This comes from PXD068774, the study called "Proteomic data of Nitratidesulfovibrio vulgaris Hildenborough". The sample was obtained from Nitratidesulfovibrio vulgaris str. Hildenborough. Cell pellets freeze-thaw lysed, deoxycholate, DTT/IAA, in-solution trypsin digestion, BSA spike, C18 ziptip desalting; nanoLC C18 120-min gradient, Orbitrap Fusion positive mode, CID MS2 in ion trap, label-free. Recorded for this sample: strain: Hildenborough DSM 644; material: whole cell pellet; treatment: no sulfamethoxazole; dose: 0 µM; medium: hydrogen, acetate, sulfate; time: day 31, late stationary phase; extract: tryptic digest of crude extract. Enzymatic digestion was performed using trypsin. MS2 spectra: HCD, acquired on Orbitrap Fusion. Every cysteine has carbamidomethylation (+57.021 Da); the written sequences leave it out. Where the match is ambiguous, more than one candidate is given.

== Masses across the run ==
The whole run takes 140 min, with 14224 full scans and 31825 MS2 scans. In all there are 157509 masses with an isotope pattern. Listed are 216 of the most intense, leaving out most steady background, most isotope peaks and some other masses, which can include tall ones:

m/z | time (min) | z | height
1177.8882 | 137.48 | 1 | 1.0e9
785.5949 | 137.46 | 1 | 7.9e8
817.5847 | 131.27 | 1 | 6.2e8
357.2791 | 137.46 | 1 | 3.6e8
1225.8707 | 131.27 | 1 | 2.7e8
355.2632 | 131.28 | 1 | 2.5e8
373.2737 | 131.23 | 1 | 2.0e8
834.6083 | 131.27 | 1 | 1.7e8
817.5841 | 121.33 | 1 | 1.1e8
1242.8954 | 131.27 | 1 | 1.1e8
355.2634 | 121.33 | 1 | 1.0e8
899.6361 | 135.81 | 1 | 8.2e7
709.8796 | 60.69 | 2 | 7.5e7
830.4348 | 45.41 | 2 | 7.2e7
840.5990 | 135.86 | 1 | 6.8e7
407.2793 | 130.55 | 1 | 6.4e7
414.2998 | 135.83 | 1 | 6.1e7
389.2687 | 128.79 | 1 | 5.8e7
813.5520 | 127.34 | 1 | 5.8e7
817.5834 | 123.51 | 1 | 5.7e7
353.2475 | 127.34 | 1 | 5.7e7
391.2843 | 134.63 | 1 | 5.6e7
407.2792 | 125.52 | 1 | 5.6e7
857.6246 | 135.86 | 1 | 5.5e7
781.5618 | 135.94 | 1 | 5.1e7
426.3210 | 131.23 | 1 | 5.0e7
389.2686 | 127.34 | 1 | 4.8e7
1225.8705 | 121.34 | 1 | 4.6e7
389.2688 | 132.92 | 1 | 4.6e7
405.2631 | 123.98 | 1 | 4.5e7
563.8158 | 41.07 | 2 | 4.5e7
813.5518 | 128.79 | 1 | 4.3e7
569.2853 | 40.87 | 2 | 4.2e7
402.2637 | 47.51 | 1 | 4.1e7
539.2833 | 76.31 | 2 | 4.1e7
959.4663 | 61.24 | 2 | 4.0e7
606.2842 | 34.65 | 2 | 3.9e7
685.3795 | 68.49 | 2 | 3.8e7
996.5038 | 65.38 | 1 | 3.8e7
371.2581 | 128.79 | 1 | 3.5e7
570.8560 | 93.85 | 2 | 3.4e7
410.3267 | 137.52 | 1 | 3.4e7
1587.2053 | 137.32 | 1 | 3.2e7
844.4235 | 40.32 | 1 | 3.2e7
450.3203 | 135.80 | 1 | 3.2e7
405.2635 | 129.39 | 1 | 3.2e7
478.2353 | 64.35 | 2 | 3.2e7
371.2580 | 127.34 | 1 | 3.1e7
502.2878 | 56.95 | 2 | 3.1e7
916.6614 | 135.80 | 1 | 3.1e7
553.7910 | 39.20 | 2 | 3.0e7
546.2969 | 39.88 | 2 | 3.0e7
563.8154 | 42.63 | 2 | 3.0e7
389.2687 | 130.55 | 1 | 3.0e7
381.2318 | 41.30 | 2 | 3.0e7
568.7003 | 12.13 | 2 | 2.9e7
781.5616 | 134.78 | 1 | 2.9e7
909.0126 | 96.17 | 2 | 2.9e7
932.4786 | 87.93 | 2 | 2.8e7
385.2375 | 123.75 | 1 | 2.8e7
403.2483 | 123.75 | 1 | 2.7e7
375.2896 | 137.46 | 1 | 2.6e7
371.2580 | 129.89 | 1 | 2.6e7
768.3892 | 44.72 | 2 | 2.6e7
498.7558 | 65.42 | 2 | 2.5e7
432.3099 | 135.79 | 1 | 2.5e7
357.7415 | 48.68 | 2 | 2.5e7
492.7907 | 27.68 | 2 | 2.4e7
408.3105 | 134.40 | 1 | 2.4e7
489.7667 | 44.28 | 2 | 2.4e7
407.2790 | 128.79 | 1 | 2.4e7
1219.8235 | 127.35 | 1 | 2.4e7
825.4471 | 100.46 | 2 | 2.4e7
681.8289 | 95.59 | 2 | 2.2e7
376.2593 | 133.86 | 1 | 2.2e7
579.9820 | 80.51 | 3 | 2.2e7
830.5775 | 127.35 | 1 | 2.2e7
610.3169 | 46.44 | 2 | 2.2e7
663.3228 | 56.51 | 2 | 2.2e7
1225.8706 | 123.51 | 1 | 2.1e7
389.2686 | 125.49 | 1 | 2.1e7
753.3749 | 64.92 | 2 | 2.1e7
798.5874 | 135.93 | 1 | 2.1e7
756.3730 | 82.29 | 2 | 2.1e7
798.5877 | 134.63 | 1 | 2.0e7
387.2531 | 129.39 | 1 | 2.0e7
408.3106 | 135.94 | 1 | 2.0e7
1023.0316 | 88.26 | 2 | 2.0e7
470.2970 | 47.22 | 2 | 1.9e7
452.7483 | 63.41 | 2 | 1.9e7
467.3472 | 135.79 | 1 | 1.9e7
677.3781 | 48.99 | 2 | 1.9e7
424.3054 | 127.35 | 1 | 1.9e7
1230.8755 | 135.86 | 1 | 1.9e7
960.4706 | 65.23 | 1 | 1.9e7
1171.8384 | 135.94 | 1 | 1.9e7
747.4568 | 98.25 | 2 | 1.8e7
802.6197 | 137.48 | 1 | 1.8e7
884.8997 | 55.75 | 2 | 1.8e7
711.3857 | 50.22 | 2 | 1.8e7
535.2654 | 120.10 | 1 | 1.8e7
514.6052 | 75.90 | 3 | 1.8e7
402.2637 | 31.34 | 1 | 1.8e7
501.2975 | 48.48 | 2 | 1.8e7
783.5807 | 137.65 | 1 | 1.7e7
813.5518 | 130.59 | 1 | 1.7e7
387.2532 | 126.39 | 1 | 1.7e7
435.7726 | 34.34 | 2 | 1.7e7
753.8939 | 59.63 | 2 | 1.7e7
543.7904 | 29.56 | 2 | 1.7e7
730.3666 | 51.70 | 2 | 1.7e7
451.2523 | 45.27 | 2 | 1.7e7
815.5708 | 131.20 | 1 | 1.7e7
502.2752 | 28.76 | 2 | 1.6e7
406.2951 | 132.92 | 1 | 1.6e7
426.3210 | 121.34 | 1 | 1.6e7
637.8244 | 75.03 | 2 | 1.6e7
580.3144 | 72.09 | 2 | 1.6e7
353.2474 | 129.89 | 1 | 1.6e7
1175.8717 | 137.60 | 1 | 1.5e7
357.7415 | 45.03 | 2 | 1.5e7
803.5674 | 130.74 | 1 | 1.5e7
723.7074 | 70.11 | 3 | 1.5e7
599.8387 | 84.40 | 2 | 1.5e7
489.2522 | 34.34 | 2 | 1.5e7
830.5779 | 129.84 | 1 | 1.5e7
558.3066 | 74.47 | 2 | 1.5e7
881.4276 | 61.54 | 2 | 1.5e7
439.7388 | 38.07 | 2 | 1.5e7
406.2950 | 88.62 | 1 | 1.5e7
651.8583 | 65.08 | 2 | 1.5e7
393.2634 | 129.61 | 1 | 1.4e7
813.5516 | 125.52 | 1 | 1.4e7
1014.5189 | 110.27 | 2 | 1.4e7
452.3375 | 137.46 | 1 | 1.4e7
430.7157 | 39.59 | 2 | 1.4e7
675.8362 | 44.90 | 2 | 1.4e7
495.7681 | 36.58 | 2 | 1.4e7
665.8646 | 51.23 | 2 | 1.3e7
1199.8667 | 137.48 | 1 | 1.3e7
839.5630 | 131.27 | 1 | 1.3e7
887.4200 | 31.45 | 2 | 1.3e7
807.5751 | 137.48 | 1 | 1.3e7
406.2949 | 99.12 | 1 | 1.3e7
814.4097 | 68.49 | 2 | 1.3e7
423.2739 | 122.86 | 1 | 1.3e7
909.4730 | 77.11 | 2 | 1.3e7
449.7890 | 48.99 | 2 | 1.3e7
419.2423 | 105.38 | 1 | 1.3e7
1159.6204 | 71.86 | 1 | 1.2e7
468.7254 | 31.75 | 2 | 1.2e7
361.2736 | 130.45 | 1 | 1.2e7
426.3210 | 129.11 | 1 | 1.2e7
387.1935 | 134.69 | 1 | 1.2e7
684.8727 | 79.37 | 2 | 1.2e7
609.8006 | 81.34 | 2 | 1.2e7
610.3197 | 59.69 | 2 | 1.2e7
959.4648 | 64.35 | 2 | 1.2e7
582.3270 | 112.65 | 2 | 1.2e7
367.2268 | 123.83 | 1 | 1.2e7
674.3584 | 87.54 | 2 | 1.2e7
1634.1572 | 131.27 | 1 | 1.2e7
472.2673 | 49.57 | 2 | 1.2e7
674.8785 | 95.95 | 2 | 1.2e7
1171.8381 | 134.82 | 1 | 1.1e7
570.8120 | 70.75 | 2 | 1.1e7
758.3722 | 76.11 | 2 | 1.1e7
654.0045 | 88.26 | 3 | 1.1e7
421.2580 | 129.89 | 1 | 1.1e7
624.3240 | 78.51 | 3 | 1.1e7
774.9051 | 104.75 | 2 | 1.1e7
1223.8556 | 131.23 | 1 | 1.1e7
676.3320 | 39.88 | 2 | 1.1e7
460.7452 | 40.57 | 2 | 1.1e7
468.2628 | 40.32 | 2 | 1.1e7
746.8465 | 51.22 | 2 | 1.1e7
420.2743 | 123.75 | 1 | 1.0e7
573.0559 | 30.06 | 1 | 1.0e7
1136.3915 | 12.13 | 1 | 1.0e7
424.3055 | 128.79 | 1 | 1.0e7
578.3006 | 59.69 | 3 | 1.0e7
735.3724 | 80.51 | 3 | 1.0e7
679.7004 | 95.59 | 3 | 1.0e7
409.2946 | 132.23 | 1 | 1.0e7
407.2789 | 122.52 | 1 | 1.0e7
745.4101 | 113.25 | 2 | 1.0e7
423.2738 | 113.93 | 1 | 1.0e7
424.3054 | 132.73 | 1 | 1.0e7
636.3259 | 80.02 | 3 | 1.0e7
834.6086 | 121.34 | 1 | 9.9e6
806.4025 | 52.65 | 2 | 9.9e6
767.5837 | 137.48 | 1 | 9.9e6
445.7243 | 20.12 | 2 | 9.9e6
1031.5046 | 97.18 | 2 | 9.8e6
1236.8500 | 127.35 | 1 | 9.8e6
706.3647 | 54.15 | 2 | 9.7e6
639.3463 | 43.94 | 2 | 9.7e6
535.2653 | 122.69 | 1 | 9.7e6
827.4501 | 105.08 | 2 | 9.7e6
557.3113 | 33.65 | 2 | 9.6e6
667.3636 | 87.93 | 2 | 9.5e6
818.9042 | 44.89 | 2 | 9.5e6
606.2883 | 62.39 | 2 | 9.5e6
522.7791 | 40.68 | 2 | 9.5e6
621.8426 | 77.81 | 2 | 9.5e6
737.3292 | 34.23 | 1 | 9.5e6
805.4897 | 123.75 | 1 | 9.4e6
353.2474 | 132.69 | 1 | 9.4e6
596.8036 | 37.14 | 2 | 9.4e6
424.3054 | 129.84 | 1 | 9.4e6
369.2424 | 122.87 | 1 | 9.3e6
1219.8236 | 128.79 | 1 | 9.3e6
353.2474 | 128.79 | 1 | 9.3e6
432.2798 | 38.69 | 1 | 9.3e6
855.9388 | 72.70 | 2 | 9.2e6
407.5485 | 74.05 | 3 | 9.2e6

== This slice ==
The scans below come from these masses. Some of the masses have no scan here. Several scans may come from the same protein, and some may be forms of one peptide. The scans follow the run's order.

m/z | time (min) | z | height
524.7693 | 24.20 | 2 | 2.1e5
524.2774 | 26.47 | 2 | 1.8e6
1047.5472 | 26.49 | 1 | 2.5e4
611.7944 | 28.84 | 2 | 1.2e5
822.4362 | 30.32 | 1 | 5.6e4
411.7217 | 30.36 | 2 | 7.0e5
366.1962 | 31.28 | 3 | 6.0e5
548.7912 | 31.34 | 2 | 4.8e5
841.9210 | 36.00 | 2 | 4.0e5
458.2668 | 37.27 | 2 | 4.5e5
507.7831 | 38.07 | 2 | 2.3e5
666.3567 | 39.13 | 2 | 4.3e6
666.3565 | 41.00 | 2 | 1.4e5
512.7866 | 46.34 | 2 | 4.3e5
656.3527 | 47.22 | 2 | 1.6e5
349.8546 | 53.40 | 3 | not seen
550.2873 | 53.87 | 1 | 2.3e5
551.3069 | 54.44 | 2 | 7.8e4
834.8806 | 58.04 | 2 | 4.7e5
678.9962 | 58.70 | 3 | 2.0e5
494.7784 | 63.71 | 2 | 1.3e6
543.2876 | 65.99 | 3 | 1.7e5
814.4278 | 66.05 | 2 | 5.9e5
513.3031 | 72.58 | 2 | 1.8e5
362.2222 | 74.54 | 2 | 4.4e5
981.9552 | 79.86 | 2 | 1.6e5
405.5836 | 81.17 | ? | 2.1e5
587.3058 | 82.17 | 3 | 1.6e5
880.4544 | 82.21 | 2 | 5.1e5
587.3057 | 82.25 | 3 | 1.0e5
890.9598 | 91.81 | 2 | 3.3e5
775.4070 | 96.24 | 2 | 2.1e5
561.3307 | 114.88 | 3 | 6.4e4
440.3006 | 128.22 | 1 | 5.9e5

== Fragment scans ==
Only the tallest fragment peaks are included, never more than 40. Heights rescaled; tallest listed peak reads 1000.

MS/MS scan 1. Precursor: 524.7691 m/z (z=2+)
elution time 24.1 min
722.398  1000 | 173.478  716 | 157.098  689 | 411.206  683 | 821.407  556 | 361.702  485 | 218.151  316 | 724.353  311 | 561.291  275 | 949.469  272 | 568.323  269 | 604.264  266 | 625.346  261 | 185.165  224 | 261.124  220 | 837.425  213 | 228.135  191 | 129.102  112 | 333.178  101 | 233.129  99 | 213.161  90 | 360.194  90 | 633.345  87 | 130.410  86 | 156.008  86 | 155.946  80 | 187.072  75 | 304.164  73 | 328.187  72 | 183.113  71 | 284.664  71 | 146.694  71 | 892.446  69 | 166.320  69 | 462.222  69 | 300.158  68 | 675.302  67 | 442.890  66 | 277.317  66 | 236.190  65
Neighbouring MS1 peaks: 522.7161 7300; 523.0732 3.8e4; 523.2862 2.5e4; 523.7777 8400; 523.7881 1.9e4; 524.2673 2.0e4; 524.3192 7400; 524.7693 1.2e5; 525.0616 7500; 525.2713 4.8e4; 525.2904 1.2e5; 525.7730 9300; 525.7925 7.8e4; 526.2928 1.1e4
Interpreted peaks: b2 at 157.10; y7^2+ at 411.21; y7 at 821.41; y2 at 218.15; y6 at 724.35; y5 at 561.29; y9 at 949.47; PYVEN[+0.9840] internal at 604.26; PY internal at 261.12; b3 at 228.14; a2 at 129.10; y3 at 333.18; PY-CO internal at 233.13; PYV internal at 360.19; N[+0.9840]A internal at 187.07; y8 at 892.45; y4 at 462.22; PYVEN[+0.9840]A internal at 675.30
Best candidate: VGAPYVEN[+0.9840]AK [99%]
Source protein: Large ribosomal subunit protein bL21 (rplU, Q72DK2)

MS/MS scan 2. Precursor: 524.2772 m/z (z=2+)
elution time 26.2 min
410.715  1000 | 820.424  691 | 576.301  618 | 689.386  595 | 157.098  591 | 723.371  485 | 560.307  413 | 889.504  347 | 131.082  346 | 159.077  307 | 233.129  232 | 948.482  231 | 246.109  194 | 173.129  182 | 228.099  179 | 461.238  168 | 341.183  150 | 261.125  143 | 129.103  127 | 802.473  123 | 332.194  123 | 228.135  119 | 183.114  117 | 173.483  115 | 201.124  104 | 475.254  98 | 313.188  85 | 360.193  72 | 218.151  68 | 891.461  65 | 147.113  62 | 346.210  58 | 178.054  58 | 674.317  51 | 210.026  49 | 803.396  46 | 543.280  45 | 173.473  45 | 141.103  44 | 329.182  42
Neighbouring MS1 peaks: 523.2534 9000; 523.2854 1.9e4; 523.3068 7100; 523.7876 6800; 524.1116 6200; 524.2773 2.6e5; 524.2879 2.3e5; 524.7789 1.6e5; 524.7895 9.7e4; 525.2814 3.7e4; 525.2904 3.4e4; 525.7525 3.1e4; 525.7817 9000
Compared with scan 1, this peptide measures about 0.98 Da lighter. Shared peaks include that scan's b2, b3 and y2. Moved by the same mass: scan 1's y3 to 332.19, y4 to 461.24, y5 to 560.31, y6 to 723.37, y7 to 820.42.
Interpreted peaks: y7^2+ at 410.72; y7 at 820.42; b2 at 157.10; y6 at 723.37; y5 at 560.31; PY-CO internal at 233.13; y9 at 948.48; y4 at 461.24; PY internal at 261.13; a2 at 129.10; y3 at 332.19; b3 at 228.14; y2-NH3 at 201.12; PYV internal at 360.19; y2 at 218.15; y8 at 891.46; y1 at 147.11; PYVENA internal at 674.32; y7-NH3 at 803.40; y5-NH3 at 543.28
Best candidate: VGAPYVENAK [99%]
Source protein: Large ribosomal subunit protein bL21 (rplU, Q72DK2)
Likely interfering peptide: SASLITEQAK, charge 2, m/z 524.29; its peaks: b2 at 159.08; b3 at 246.11; y3 at 346.21; y4 at 475.25; y5 at 576.30; y6 at 689.39; y7 at 802.47; y8 at 889.50

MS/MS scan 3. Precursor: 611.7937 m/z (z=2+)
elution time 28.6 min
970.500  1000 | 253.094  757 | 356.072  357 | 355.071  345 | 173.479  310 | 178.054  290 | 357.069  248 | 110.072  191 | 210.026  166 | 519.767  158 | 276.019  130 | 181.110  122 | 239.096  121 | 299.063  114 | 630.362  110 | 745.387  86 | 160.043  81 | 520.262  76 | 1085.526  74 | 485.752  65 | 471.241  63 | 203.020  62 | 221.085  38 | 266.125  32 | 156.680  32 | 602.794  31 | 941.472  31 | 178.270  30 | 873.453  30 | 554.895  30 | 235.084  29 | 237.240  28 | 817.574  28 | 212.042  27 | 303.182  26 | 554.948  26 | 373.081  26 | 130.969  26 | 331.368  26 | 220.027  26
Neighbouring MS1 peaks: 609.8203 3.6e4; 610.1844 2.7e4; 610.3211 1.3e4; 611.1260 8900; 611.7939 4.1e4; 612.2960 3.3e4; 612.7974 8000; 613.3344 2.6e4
Interpreted peaks: y9 at 970.50; b2 at 253.09; immonium H at 110.07; y6 at 630.36; y7 at 745.39; y10 at 1085.53; y9^2+ at 485.75; precursor-H2O^2+ at 602.79; y8 at 873.45; b2-H2O at 235.08
Best candidate: HDPQDAVSTPR [99%]
Source protein: succinate dehydrogenase (frdB, Q726C8)

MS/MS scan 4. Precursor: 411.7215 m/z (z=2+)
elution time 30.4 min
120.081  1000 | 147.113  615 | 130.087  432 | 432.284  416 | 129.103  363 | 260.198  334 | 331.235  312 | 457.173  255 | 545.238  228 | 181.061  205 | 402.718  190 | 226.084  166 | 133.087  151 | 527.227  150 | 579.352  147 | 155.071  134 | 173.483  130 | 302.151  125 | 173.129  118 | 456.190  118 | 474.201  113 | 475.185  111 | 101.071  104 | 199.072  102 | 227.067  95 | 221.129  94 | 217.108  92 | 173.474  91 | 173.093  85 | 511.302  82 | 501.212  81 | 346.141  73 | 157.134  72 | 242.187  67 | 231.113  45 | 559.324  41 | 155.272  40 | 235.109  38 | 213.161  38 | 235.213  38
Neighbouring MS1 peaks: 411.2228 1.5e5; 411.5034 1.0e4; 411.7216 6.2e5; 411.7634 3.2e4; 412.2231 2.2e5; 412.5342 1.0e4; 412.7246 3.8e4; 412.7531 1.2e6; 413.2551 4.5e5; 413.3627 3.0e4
Interpreted peaks: immonium F at 120.08; y1 at 147.11; y1-NH3 at 130.09; y4 at 432.28; y1-H2O at 129.10; y2 at 260.20; y3 at 331.24; b5-H2O at 545.24; precursor-H2O^2+ at 402.72; b2-H2O at 226.08; y5 at 579.35; b4-H2O at 474.20; b4-NH3 at 475.19; a1 at 101.07; b2-NH3 at 227.07; TA internal at 173.09; y2-H2O at 242.19
Best candidate: QDFTALK [99%]
Source protein: Large ribosomal subunit protein bL21 (rplU, Q72DK2)

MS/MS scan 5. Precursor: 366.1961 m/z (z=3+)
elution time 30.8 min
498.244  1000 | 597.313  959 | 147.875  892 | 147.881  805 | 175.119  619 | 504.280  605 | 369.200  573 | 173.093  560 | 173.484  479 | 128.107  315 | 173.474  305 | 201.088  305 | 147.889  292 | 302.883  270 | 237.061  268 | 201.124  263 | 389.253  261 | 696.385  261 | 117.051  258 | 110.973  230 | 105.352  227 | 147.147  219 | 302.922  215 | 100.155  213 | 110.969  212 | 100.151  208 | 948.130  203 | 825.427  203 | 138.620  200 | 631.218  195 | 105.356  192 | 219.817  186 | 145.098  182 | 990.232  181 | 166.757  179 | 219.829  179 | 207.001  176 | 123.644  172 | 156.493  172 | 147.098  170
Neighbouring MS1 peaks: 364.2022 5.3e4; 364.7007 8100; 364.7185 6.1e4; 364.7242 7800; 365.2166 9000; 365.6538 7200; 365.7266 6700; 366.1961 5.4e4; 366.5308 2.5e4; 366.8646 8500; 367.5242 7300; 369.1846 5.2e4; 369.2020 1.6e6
Interpreted peaks: y4 at 498.24; y5 at 597.31; y1 at 175.12; y3 at 369.20; b2 at 201.12; y6 at 696.39; y7 at 825.43
Best candidate: VTAEVVEHGR [99%]
Source protein: Large ribosomal subunit protein bL21 (rplU, Q72DK2)

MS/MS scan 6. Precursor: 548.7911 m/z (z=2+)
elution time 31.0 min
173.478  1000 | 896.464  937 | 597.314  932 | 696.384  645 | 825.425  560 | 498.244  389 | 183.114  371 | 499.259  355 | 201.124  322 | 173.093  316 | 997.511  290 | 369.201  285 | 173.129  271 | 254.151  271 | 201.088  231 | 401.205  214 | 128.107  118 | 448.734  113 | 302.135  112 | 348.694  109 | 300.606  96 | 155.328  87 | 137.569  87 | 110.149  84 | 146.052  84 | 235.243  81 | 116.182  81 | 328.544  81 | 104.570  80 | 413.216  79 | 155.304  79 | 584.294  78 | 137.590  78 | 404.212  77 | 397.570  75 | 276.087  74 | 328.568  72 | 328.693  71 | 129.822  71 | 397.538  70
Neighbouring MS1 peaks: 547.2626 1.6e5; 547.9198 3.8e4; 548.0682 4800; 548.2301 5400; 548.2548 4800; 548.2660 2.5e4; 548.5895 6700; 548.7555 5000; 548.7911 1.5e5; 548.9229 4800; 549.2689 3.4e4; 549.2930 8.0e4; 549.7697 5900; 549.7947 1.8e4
Same neutral mass as scan 5, at another charge and at about the same time. Recurring here: scan 5's b2, y3, y4, y5, y6 and y7.
Interpreted peaks: y8 at 896.46; y5 at 597.31; y6 at 696.38; y7 at 825.43; y4 at 498.24; b2-H2O at 183.11; y9^2+ at 499.26; b2 at 201.12; TA internal at 173.09; y9 at 997.51; y3 at 369.20; a2 at 173.13; b3-H2O at 254.15; AE internal at 201.09; b4 at 401.21; y8^2+ at 448.73; TAE internal at 302.14; y6^2+ at 348.69; y7^2+ at 413.22; y7-H2O^2+ at 404.21
Best candidate: VTAEVVEHGR [99%]
Source protein: Large ribosomal subunit protein bL21 (rplU, Q72DK2)

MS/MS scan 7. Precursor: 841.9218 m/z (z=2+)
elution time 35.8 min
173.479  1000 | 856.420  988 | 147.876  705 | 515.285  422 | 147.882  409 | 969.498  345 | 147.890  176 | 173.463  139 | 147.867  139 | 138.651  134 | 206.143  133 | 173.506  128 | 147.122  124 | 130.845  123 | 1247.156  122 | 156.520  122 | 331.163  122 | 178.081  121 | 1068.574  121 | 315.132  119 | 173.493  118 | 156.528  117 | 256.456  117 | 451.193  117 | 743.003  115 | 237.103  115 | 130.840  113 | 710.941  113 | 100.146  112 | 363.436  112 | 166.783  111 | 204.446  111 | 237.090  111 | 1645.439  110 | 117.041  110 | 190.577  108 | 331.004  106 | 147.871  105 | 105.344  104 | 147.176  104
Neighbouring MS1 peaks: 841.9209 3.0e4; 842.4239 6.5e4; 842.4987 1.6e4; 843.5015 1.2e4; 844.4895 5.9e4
Interpreted peaks: y8 at 856.42; y9 at 969.50; y10 at 1068.57; b3 at 315.13
Best candidate: EQGATQVLPAPTDAER [90%]
Source protein: Glycolate oxidase, subunit GlcD, putative (DVU_0390, Q72F25)

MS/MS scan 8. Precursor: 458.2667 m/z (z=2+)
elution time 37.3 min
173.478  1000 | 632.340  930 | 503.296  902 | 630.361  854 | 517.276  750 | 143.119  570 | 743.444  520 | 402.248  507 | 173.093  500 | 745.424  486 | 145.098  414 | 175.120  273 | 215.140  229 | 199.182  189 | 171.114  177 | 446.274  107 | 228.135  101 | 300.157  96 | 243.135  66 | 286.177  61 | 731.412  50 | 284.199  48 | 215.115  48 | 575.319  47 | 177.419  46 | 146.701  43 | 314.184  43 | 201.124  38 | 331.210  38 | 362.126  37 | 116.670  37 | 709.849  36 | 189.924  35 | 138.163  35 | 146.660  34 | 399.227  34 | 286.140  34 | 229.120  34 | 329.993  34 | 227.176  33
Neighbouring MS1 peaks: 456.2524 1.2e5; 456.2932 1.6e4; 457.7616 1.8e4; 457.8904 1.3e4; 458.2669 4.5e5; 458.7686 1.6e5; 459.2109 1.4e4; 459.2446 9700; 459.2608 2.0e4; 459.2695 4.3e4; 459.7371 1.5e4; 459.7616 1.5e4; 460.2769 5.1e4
Interpreted peaks: y6 at 630.36; y5 at 517.28; AV-CO internal at 143.12; y7 at 743.44; y4 at 402.25; b2 at 173.09; a2 at 145.10; y1 at 175.12; II-CO internal at 199.18; AV internal at 171.11; AVG internal at 228.14; IDA internal at 300.16; b3 at 286.18; y2-NH3 at 215.12; y3-NH3 at 314.18; ID-CO internal at 201.12; y3 at 331.21; IDAV internal at 399.23; DAV internal at 286.14; ID internal at 229.12; II internal at 227.18
Best candidate: TAIIDAVGR [95%]
Source protein: Glycolate oxidase, subunit GlcD, putative (DVU_0390, Q72F25)

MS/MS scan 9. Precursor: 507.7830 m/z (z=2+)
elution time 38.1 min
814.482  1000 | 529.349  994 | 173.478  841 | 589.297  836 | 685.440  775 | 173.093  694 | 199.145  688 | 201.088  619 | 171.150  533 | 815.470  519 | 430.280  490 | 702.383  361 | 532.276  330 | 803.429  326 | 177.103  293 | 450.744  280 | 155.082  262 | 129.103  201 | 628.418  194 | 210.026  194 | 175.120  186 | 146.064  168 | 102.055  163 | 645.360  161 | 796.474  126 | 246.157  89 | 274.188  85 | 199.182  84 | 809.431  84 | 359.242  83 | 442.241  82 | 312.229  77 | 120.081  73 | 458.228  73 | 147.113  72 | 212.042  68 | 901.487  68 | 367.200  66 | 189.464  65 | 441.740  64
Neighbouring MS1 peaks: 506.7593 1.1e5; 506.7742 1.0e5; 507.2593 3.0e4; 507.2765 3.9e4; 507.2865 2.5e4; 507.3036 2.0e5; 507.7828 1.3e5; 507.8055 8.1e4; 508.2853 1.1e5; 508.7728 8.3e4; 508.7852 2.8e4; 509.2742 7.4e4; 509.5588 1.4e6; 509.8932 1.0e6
Interpreted peaks: y8 at 814.48; y5 at 529.35; y7 at 685.44; a2 at 173.09; b2 at 201.09; y4 at 430.28; y6 at 628.42; y1 at 175.12; immonium E at 102.06; y8-H2O at 796.47; y2 at 246.16; y3 at 359.24
Best candidate: AEEGVVALAR [99%]
Source protein: Glycolate oxidase, subunit GlcD, putative (DVU_0390, Q72F25)
Likely interfering peptide: VVIIGPSGSGK, charge 2, m/z 507.30; its peaks: y1 at 147.11; b2 at 199.15; b3 at 312.23; y6 at 532.28; y7 at 589.30; y8 at 702.38; y9 at 815.47

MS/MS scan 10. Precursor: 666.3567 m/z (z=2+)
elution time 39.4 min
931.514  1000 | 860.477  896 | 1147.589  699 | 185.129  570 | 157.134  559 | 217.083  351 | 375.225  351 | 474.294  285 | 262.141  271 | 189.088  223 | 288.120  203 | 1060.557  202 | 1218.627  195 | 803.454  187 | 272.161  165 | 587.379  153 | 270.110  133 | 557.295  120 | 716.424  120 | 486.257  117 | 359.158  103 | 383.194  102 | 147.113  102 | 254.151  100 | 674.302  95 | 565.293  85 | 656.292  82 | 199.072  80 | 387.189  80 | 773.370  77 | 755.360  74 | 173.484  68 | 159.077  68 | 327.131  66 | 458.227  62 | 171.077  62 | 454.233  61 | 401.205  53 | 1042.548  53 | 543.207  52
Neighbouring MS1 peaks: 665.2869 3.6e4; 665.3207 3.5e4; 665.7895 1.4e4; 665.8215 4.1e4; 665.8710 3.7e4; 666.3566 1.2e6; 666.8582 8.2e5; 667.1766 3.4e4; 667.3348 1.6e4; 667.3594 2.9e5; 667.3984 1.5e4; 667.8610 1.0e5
Interpreted peaks: y9 at 931.51; y8 at 860.48; y11 at 1147.59; b2 at 185.13; a2 at 157.13; SE internal at 217.08; y3 at 375.23; y4 at 474.29; y2 at 262.14; SE-CO internal at 189.09; ASE internal at 288.12; y10 at 1060.56; y12 at 1218.63; y7 at 803.45; b3 at 272.16; y5 at 587.38; ASE-H2O internal at 270.11; y6 at 716.42; ASEA internal at 359.16; b4-H2O at 383.19; y1 at 147.11; b3-H2O at 254.15; y11-H2O^2+ at 565.29; SE-H2O internal at 199.07; GSEI internal at 387.19; AS internal at 159.08; b5-H2O at 454.23; b4 at 401.21; y10-H2O at 1042.55
Best candidate: LASEAGSEIVIDK [99%]
Source protein: Large ribosomal subunit protein bL21 (rplU, Q72DK2)

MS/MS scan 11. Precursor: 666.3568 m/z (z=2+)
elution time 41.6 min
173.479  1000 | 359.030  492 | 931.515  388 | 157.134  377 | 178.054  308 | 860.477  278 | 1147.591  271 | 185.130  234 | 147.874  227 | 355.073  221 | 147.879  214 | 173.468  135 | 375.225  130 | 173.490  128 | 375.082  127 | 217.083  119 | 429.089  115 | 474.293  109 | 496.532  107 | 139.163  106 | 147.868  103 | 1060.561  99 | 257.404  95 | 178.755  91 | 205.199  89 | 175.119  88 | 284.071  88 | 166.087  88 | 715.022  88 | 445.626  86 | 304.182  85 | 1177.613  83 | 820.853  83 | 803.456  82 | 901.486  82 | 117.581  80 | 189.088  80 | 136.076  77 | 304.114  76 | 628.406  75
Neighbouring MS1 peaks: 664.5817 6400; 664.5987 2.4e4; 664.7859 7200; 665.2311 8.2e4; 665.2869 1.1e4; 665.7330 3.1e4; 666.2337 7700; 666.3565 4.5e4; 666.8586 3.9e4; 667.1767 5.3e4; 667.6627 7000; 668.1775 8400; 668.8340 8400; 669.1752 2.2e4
The same precursor as scan 10, but 2 min later. Recurring here: that scan's b2, y3, y4, y7, y8, y9, y10 and y11.
Interpreted peaks: y9 at 931.52; a2 at 157.13; y8 at 860.48; y11 at 1147.59; b2 at 185.13; y3 at 375.23; y4 at 474.29; y10 at 1060.56; y7 at 803.46
Best candidate: LASEAGSEIVIDK [99%]
Source protein: Large ribosomal subunit protein bL21 (rplU, Q72DK2)

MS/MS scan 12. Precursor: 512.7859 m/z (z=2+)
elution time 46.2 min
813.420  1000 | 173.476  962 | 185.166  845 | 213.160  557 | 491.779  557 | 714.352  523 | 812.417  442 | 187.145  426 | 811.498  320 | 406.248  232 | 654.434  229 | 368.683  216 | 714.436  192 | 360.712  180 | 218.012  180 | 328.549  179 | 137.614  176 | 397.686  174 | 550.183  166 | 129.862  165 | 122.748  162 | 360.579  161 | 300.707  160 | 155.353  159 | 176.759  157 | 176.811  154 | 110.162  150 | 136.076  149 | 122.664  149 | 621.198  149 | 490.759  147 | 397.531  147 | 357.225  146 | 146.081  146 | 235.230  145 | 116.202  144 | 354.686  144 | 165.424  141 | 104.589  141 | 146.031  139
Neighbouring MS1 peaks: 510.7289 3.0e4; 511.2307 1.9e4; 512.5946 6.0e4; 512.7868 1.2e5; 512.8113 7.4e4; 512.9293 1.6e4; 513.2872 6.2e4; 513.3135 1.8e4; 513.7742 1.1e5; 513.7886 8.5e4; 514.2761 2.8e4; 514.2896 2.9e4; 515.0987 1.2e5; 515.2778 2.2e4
Interpreted peaks: no assignments
Best candidate: unknown

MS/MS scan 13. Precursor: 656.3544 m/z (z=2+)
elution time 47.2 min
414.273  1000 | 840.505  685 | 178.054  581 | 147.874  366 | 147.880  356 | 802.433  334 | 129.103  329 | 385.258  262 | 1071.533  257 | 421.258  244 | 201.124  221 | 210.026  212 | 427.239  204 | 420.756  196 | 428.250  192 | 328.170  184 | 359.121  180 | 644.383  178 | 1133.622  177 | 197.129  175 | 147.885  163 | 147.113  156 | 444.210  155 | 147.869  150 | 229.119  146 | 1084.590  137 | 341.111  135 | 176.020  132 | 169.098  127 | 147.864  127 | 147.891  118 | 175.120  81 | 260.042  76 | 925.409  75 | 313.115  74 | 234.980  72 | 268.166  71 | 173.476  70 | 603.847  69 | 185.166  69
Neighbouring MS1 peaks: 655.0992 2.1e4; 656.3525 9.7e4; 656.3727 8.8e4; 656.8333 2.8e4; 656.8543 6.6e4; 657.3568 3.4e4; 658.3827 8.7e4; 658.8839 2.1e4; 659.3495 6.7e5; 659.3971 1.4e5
Interpreted peaks: y4 at 414.27; y8 at 840.51; y1-H2O at 129.10; a2 at 201.12; PVMV internal at 427.24; y8^2+ at 420.76; PVM internal at 328.17; DN[+0.9840]GA internal at 359.12; y6 at 644.38; y1 at 147.11; b2 at 229.12; APV internal at 268.17
Best candidate: IDN[+0.9840]GAPVMVPAVK [70%]; alternatively anything else [30%]
Source protein: Carbohydrate kinase, PfkB family (DVU_0988, Q72DE1), if the peptide is right

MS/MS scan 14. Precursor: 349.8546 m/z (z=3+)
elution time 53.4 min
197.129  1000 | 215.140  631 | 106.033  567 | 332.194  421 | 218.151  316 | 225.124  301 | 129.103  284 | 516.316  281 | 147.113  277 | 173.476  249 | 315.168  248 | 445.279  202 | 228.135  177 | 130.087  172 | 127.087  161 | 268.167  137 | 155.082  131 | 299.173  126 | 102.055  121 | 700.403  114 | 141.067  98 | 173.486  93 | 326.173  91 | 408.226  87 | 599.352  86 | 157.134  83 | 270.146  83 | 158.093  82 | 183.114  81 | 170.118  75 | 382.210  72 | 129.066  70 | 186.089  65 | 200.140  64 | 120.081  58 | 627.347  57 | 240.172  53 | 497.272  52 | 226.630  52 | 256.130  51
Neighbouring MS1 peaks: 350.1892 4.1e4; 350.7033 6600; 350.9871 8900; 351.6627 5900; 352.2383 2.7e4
The same neutral mass as scan 2, at another charge, but 27 min later. Recurring here: that scan's b3, y1, y2 and y3.
Interpreted peaks: y3 at 332.19; y2 at 218.15; a2 at 129.10; y1 at 147.11; y3-NH3 at 315.17; b3 at 228.14; y1-NH3 at 130.09; immonium E at 102.06; a3 at 200.14
Best candidate: VGAPYVENAK [90%]
Source protein: Large ribosomal subunit protein bL21 (rplU, Q72DK2)

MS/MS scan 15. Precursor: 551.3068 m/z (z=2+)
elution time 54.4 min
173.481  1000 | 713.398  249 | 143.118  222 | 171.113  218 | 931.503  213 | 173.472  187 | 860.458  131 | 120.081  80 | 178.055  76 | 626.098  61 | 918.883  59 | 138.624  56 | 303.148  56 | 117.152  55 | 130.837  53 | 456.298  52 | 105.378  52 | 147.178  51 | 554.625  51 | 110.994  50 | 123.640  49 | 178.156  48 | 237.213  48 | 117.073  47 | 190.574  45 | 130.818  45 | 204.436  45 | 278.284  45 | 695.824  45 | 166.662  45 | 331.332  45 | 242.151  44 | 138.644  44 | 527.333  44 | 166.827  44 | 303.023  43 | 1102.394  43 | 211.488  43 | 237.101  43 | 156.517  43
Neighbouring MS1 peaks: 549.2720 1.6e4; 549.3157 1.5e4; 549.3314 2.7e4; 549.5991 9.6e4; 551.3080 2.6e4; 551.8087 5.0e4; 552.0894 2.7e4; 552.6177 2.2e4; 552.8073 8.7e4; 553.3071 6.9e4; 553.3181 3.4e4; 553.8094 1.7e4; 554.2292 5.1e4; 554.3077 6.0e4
Interpreted peaks: no assignments
Best candidate: none found

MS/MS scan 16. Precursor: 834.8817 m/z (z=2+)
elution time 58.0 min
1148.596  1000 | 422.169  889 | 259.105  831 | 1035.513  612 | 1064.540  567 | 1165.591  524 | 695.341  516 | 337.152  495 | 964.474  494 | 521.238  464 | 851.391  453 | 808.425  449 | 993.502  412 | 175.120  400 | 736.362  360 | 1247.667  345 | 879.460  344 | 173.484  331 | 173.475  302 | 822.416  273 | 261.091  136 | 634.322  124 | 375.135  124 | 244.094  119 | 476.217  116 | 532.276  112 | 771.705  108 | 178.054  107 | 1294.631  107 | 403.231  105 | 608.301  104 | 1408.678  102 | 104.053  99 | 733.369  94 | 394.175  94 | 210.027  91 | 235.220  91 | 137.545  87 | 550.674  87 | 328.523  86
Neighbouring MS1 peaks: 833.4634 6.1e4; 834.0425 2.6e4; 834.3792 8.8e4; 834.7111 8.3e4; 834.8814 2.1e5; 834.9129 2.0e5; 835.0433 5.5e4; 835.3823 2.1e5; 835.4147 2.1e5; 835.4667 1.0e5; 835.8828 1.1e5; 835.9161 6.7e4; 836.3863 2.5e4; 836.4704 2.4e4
Interpreted peaks: y9 at 1064.54; y10 at 1165.59; y5 at 695.34; y6 at 808.43; y8 at 993.50; y1 at 175.12; y7 at 879.46; b2 at 261.09; b3 at 375.14; y4 at 532.28; y11 at 1294.63; y3 at 403.23; y12 at 1408.68; immonium M at 104.05
Best candidate: MENETANAIYELDR [99%]
Source protein: succinate dehydrogenase (frdB, Q726C8)

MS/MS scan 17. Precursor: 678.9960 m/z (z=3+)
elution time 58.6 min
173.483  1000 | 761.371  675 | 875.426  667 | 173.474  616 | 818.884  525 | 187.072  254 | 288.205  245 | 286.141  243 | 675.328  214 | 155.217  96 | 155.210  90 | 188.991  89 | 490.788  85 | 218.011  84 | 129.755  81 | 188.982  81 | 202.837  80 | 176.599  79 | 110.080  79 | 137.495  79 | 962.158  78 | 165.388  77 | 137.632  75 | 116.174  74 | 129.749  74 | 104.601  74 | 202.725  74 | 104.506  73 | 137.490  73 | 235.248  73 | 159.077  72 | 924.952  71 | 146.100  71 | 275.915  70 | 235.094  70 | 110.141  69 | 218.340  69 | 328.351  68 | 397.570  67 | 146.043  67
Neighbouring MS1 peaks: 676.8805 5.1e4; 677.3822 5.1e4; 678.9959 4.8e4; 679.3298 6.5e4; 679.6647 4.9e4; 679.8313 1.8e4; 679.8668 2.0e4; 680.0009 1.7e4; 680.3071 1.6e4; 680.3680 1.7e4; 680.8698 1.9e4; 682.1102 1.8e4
Interpreted peaks: y14^2+ at 761.37; y16^2+ at 875.43; y15^2+ at 818.88; b2 at 187.07; y2 at 288.21; b3 at 286.14; y12^2+ at 675.33; a2 at 159.08
Best candidate: DAVLDTAGAPYDRDASELR [90%]
Source protein: Glycolate oxidase, subunit GlcD, putative (DVU_0390, Q72F25)

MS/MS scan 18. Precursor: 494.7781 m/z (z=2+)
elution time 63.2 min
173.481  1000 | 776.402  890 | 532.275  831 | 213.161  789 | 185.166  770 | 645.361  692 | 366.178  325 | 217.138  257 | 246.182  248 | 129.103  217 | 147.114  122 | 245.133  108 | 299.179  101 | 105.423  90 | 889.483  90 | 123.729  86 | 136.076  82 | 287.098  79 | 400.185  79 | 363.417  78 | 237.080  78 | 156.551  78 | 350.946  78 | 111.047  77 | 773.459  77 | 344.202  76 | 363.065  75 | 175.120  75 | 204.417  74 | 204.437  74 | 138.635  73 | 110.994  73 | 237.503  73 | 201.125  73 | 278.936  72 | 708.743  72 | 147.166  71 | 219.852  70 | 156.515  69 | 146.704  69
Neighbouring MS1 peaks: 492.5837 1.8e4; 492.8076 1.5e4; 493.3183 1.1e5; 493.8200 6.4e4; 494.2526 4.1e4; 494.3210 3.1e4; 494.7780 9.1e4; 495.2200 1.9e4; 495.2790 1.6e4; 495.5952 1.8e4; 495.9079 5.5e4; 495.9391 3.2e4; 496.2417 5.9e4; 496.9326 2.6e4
Interpreted peaks: y8 at 776.40; y6 at 532.28; b2 at 213.16; a2 at 185.17; y7 at 645.36; LM-CO internal at 217.14; y2 at 246.18; y1-H2O at 129.10; y1 at 147.11; LM internal at 245.13; y9 at 889.48; GGGD internal at 287.10; b3 at 344.20
Best candidate: VLMLGGGDVK [99%]
Source protein: Large ribosomal subunit protein bL21 (rplU, Q72DK2)

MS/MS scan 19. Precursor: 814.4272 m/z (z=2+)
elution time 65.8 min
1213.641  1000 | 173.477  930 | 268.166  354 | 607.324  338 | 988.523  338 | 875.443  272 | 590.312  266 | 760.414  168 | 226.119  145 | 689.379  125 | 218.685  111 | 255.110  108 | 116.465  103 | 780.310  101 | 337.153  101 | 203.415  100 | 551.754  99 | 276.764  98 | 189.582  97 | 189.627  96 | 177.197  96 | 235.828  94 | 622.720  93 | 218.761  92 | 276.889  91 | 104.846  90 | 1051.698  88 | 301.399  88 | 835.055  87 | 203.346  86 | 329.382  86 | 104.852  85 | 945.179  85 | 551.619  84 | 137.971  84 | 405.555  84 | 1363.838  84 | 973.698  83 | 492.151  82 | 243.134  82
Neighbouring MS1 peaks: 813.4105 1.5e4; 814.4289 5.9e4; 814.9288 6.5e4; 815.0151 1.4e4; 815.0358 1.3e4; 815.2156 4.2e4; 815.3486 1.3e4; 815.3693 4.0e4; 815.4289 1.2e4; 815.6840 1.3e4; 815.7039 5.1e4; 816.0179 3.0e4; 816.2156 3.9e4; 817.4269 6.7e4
Interpreted peaks: y11 at 1213.64; b3-H2O at 268.17; y11^2+ at 607.32; y9 at 988.52; y8 at 875.44; y5 at 590.31; y7 at 760.41; PQ internal at 226.12; y6 at 689.38; IE internal at 243.13
Best candidate: ATIEPQLDAVAAICR [90%]
Source protein: Glycolate oxidase, subunit GlcD, putative (DVU_0390, Q72F25)

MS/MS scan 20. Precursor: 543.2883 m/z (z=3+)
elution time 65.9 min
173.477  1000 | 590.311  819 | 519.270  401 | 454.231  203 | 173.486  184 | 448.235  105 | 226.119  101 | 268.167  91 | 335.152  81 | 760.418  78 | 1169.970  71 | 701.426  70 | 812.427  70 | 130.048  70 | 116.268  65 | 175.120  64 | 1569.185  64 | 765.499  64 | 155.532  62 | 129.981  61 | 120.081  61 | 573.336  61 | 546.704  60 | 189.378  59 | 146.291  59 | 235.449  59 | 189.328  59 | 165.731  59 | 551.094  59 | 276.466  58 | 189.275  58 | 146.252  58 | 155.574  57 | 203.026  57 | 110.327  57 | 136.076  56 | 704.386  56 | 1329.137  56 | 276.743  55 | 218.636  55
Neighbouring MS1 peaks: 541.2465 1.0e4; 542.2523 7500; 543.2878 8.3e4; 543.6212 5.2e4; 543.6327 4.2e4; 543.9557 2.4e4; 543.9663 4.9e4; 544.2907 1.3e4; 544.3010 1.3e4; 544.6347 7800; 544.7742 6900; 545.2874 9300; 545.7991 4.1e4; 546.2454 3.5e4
Interpreted peaks: y5 at 590.31; y4 at 519.27; PQLD internal at 454.23; y3 at 448.24; b3-H2O at 268.17; y2 at 335.15; y7 at 760.42; y1 at 175.12
Best candidate: ATIEPQLDAVAAICR [90%]
Source protein: Glycolate oxidase, subunit GlcD, putative (DVU_0390, Q72F25)

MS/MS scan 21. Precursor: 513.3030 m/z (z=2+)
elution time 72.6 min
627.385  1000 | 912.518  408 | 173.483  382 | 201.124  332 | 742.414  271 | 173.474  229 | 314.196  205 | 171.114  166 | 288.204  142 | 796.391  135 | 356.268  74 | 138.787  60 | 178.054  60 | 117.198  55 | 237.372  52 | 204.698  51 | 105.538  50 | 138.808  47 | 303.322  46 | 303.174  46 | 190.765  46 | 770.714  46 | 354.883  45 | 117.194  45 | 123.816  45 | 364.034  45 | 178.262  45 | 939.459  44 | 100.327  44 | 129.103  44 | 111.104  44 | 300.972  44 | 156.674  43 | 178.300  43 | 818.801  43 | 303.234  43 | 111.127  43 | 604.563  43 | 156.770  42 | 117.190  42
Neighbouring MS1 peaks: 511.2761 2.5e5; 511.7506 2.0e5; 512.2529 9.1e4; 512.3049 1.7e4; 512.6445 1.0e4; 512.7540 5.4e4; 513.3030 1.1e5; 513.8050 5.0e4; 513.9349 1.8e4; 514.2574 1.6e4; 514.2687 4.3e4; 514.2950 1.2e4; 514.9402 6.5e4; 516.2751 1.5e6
Interpreted peaks: y5 at 627.39; y8 at 912.52; y6 at 742.41; y5^2+ at 314.20; b2 at 171.11; y2 at 288.20
Best candidate: LGIDPLELR [99%]
Source protein: Aldehyde oxidoreductase (mop, Q72BS5)

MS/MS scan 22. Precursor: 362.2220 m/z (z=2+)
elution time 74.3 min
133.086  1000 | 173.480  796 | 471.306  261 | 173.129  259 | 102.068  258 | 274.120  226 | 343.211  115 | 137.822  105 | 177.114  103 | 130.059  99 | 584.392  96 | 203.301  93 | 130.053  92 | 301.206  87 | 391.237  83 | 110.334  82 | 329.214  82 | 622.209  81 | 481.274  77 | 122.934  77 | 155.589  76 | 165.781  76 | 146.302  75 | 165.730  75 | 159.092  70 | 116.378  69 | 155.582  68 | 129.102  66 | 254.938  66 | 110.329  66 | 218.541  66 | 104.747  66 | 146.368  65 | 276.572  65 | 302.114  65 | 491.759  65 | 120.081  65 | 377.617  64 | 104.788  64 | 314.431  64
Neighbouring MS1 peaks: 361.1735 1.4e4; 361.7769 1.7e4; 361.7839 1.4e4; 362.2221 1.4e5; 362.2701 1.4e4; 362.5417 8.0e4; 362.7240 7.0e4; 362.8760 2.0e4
Interpreted peaks: no assignments
Best candidate: unknown

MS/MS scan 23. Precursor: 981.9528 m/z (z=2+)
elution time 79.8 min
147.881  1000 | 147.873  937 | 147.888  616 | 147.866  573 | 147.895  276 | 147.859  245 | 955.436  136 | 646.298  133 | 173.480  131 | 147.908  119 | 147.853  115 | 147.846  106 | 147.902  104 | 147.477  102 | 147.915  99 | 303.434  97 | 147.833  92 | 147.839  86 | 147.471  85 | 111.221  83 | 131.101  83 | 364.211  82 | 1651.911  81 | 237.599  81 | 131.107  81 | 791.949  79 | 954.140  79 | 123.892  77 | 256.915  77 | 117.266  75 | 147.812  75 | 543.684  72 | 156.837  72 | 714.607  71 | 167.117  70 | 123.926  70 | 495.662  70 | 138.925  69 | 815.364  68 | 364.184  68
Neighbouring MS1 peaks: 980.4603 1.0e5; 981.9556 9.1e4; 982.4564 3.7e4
Interpreted peaks: y9 at 955.44; y6 at 646.30
Best candidate: DAAAAANLFYPPDPAGMDR [60%]; alternatively anything else [40%]
Source protein: Glycolate oxidase, subunit GlcD, putative (DVU_0390, Q72F25), if the peptide is right

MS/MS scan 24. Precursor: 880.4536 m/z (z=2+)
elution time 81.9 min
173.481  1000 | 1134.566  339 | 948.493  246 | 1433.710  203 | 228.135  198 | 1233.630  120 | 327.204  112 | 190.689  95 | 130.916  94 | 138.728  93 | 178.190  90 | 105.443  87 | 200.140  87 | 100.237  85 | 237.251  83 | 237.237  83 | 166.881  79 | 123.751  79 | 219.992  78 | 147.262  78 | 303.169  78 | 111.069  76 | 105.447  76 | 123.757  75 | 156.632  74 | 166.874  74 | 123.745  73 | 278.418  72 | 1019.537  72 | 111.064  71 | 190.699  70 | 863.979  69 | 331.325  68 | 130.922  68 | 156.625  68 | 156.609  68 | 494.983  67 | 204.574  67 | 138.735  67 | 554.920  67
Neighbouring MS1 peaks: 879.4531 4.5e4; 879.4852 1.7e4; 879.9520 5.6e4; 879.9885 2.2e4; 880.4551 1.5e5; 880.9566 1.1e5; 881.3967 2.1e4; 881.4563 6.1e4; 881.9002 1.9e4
Interpreted peaks: y10 at 1134.57; y8 at 948.49; y13 at 1433.71; b2 at 228.14; y11 at 1233.63; b3 at 327.20; a2 at 200.14; y9 at 1019.54
Best candidate: NLVAEVDAGCITQTLR [90%]
Source protein: Glycolate oxidase, subunit GlcD, putative (DVU_0390, Q72F25)

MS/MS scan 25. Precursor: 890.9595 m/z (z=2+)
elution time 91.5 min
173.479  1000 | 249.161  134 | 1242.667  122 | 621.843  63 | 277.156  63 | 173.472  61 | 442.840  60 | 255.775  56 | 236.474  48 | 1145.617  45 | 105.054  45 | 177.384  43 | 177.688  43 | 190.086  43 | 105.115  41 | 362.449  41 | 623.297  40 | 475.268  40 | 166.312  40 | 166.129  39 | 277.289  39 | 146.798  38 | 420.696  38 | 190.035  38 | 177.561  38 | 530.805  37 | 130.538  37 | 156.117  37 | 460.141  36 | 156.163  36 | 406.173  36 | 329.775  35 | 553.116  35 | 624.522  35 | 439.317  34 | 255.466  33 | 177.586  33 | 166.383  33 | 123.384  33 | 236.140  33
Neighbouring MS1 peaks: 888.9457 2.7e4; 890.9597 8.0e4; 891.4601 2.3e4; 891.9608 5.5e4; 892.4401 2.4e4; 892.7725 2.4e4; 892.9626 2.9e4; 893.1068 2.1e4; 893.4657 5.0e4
Interpreted peaks: a2 at 249.16; y12 at 1242.67; y12^2+ at 621.84; b2 at 277.16; y11 at 1145.62
Best candidate: YIFDPGQQITALTGEK [60%]; alternatively anything else [40%]
Source protein: Carbohydrate kinase, PfkB family (DVU_0988, Q72DE1), if the peptide is right

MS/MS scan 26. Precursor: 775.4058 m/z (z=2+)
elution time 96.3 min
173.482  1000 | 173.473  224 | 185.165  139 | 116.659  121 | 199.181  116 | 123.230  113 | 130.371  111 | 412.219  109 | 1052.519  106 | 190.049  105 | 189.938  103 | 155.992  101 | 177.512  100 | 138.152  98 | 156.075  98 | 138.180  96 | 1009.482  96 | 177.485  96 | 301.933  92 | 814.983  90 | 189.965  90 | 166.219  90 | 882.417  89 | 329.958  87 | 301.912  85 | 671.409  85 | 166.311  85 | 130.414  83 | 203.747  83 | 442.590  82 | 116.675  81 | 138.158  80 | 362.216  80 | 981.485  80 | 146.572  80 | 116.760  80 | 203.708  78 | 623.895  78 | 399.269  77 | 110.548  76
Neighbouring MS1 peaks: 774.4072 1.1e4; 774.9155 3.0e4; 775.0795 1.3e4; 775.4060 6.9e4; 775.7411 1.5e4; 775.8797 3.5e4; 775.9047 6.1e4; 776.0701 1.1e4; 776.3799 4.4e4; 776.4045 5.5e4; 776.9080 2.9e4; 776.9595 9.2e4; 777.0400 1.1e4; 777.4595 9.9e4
Interpreted peaks: a2 at 185.17; y9 at 1052.52; y7 at 882.42; y8 at 981.49
Best candidate: LVGDLAVDTGTWFR [60%]; alternatively anything else [40%]
Source protein: succinate dehydrogenase (frdB, Q726C8), if the peptide is right

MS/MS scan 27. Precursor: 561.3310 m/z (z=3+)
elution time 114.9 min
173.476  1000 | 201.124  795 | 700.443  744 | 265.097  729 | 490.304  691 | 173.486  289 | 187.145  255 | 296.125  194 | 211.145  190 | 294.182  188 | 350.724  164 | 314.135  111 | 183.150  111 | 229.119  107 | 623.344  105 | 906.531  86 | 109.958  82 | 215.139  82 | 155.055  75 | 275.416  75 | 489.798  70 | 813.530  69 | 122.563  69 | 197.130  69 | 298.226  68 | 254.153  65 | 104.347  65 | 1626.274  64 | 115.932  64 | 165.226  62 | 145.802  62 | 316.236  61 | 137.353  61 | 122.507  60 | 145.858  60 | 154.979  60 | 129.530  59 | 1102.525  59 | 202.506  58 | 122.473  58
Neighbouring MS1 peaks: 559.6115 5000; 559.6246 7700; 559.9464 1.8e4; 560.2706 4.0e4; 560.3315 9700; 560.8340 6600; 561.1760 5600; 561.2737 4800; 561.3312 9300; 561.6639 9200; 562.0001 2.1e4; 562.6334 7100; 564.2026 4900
Interpreted peaks: a2 at 201.12; y6 at 700.44; y4 at 490.30; PDT-H2O internal at 296.13; y2 at 294.18; y6^2+ at 350.72; PDT internal at 314.14; b2 at 229.12; y7 at 813.53; y3^2+ at 197.13
Best candidate: DLPDTITLLPLPVFK [90%]
Source protein: succinate dehydrogenase (frdB, Q726C8)

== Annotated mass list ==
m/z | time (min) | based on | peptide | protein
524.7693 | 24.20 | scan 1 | VGAPYVEN[+0.9840]AK | rplU
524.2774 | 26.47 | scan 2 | VGAPYVENAK | rplU
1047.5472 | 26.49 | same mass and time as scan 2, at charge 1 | VGAPYVENAK | rplU
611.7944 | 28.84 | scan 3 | HDPQDAVSTPR | frdB
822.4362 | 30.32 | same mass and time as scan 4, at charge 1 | QDFTALK | rplU
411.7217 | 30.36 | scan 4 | QDFTALK | rplU
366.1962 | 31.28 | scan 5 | VTAEVVEHGR | rplU
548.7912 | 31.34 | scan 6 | VTAEVVEHGR | rplU
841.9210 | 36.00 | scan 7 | EQGATQVLPAPTDAER | Glycolate oxidase, subunit GlcD, putative (Q72F25)
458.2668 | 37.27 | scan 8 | TAIIDAVGR | Glycolate oxidase, subunit GlcD, putative (Q72F25)
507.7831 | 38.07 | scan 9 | AEEGVVALAR | Glycolate oxidase, subunit GlcD, putative (Q72F25)
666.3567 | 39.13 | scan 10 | LASEAGSEIVIDK | rplU
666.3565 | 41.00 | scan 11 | LASEAGSEIVIDK | rplU
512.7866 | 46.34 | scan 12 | not assigned | -
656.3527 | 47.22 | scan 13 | IDN[+0.9840]GAPVMVPAVK (uncertain) | Carbohydrate kinase, PfkB family (Q72DE1), if the peptide is right
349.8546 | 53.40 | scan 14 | VGAPYVENAK | rplU
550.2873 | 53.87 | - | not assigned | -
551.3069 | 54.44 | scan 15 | not assigned | -
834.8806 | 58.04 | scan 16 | MENETANAIYELDR | frdB
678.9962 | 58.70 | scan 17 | DAVLDTAGAPYDRDASELR | Glycolate oxidase, subunit GlcD, putative (Q72F25)
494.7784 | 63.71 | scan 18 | VLMLGGGDVK | rplU
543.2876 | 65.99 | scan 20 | ATIEPQLDAVAAICR | Glycolate oxidase, subunit GlcD, putative (Q72F25)
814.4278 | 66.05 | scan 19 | ATIEPQLDAVAAICR | Glycolate oxidase, subunit GlcD, putative (Q72F25)
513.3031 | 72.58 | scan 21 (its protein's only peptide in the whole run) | LGIDPLELR | mop (rests on one peptide)
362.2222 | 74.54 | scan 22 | not assigned | -
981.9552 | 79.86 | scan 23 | DAAAAANLFYPPDPAGMDR (uncertain) | Glycolate oxidase, subunit GlcD, putative (Q72F25), if the peptide is right
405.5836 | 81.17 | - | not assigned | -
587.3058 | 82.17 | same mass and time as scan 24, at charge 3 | NLVAEVDAGCITQTLR | Glycolate oxidase, subunit GlcD, putative (Q72F25)
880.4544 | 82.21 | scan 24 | NLVAEVDAGCITQTLR | Glycolate oxidase, subunit GlcD, putative (Q72F25)
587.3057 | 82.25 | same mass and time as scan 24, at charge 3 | NLVAEVDAGCITQTLR | Glycolate oxidase, subunit GlcD, putative (Q72F25)
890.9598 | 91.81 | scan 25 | YIFDPGQQITALTGEK (uncertain) | Carbohydrate kinase, PfkB family (Q72DE1), if the peptide is right
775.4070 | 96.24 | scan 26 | LVGDLAVDTGTWFR (uncertain) | frdB, if the peptide is right
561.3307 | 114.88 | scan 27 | DLPDTITLLPLPVFK | frdB
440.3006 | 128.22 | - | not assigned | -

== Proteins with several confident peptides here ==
- Scans 1, 2, 4, 5, 6, 10, 11, 14 and 18: 5 peptides of Large ribosomal subunit protein bL21 (rplU, Q72DK2). These scans cover residues 25-67 and 90-96 of its 102 residues.
- Scans 3, 16 and 27: 3 peptides of succinate dehydrogenase (frdB, Q726C8). These scans cover residues 12-22, 83-97 and 136-149 of its 247 residues. Scan 26 may belong here too.
- Scans 7, 8, 9, 17, 19, 20 and 24: 6 peptides of Glycolate oxidase, subunit GlcD, putative (DVU_0390, Q72F25). These scans cover residues 14-41, 107-122, 289-319 and 396-405 of its 460 residues. Scan 23 may belong here too.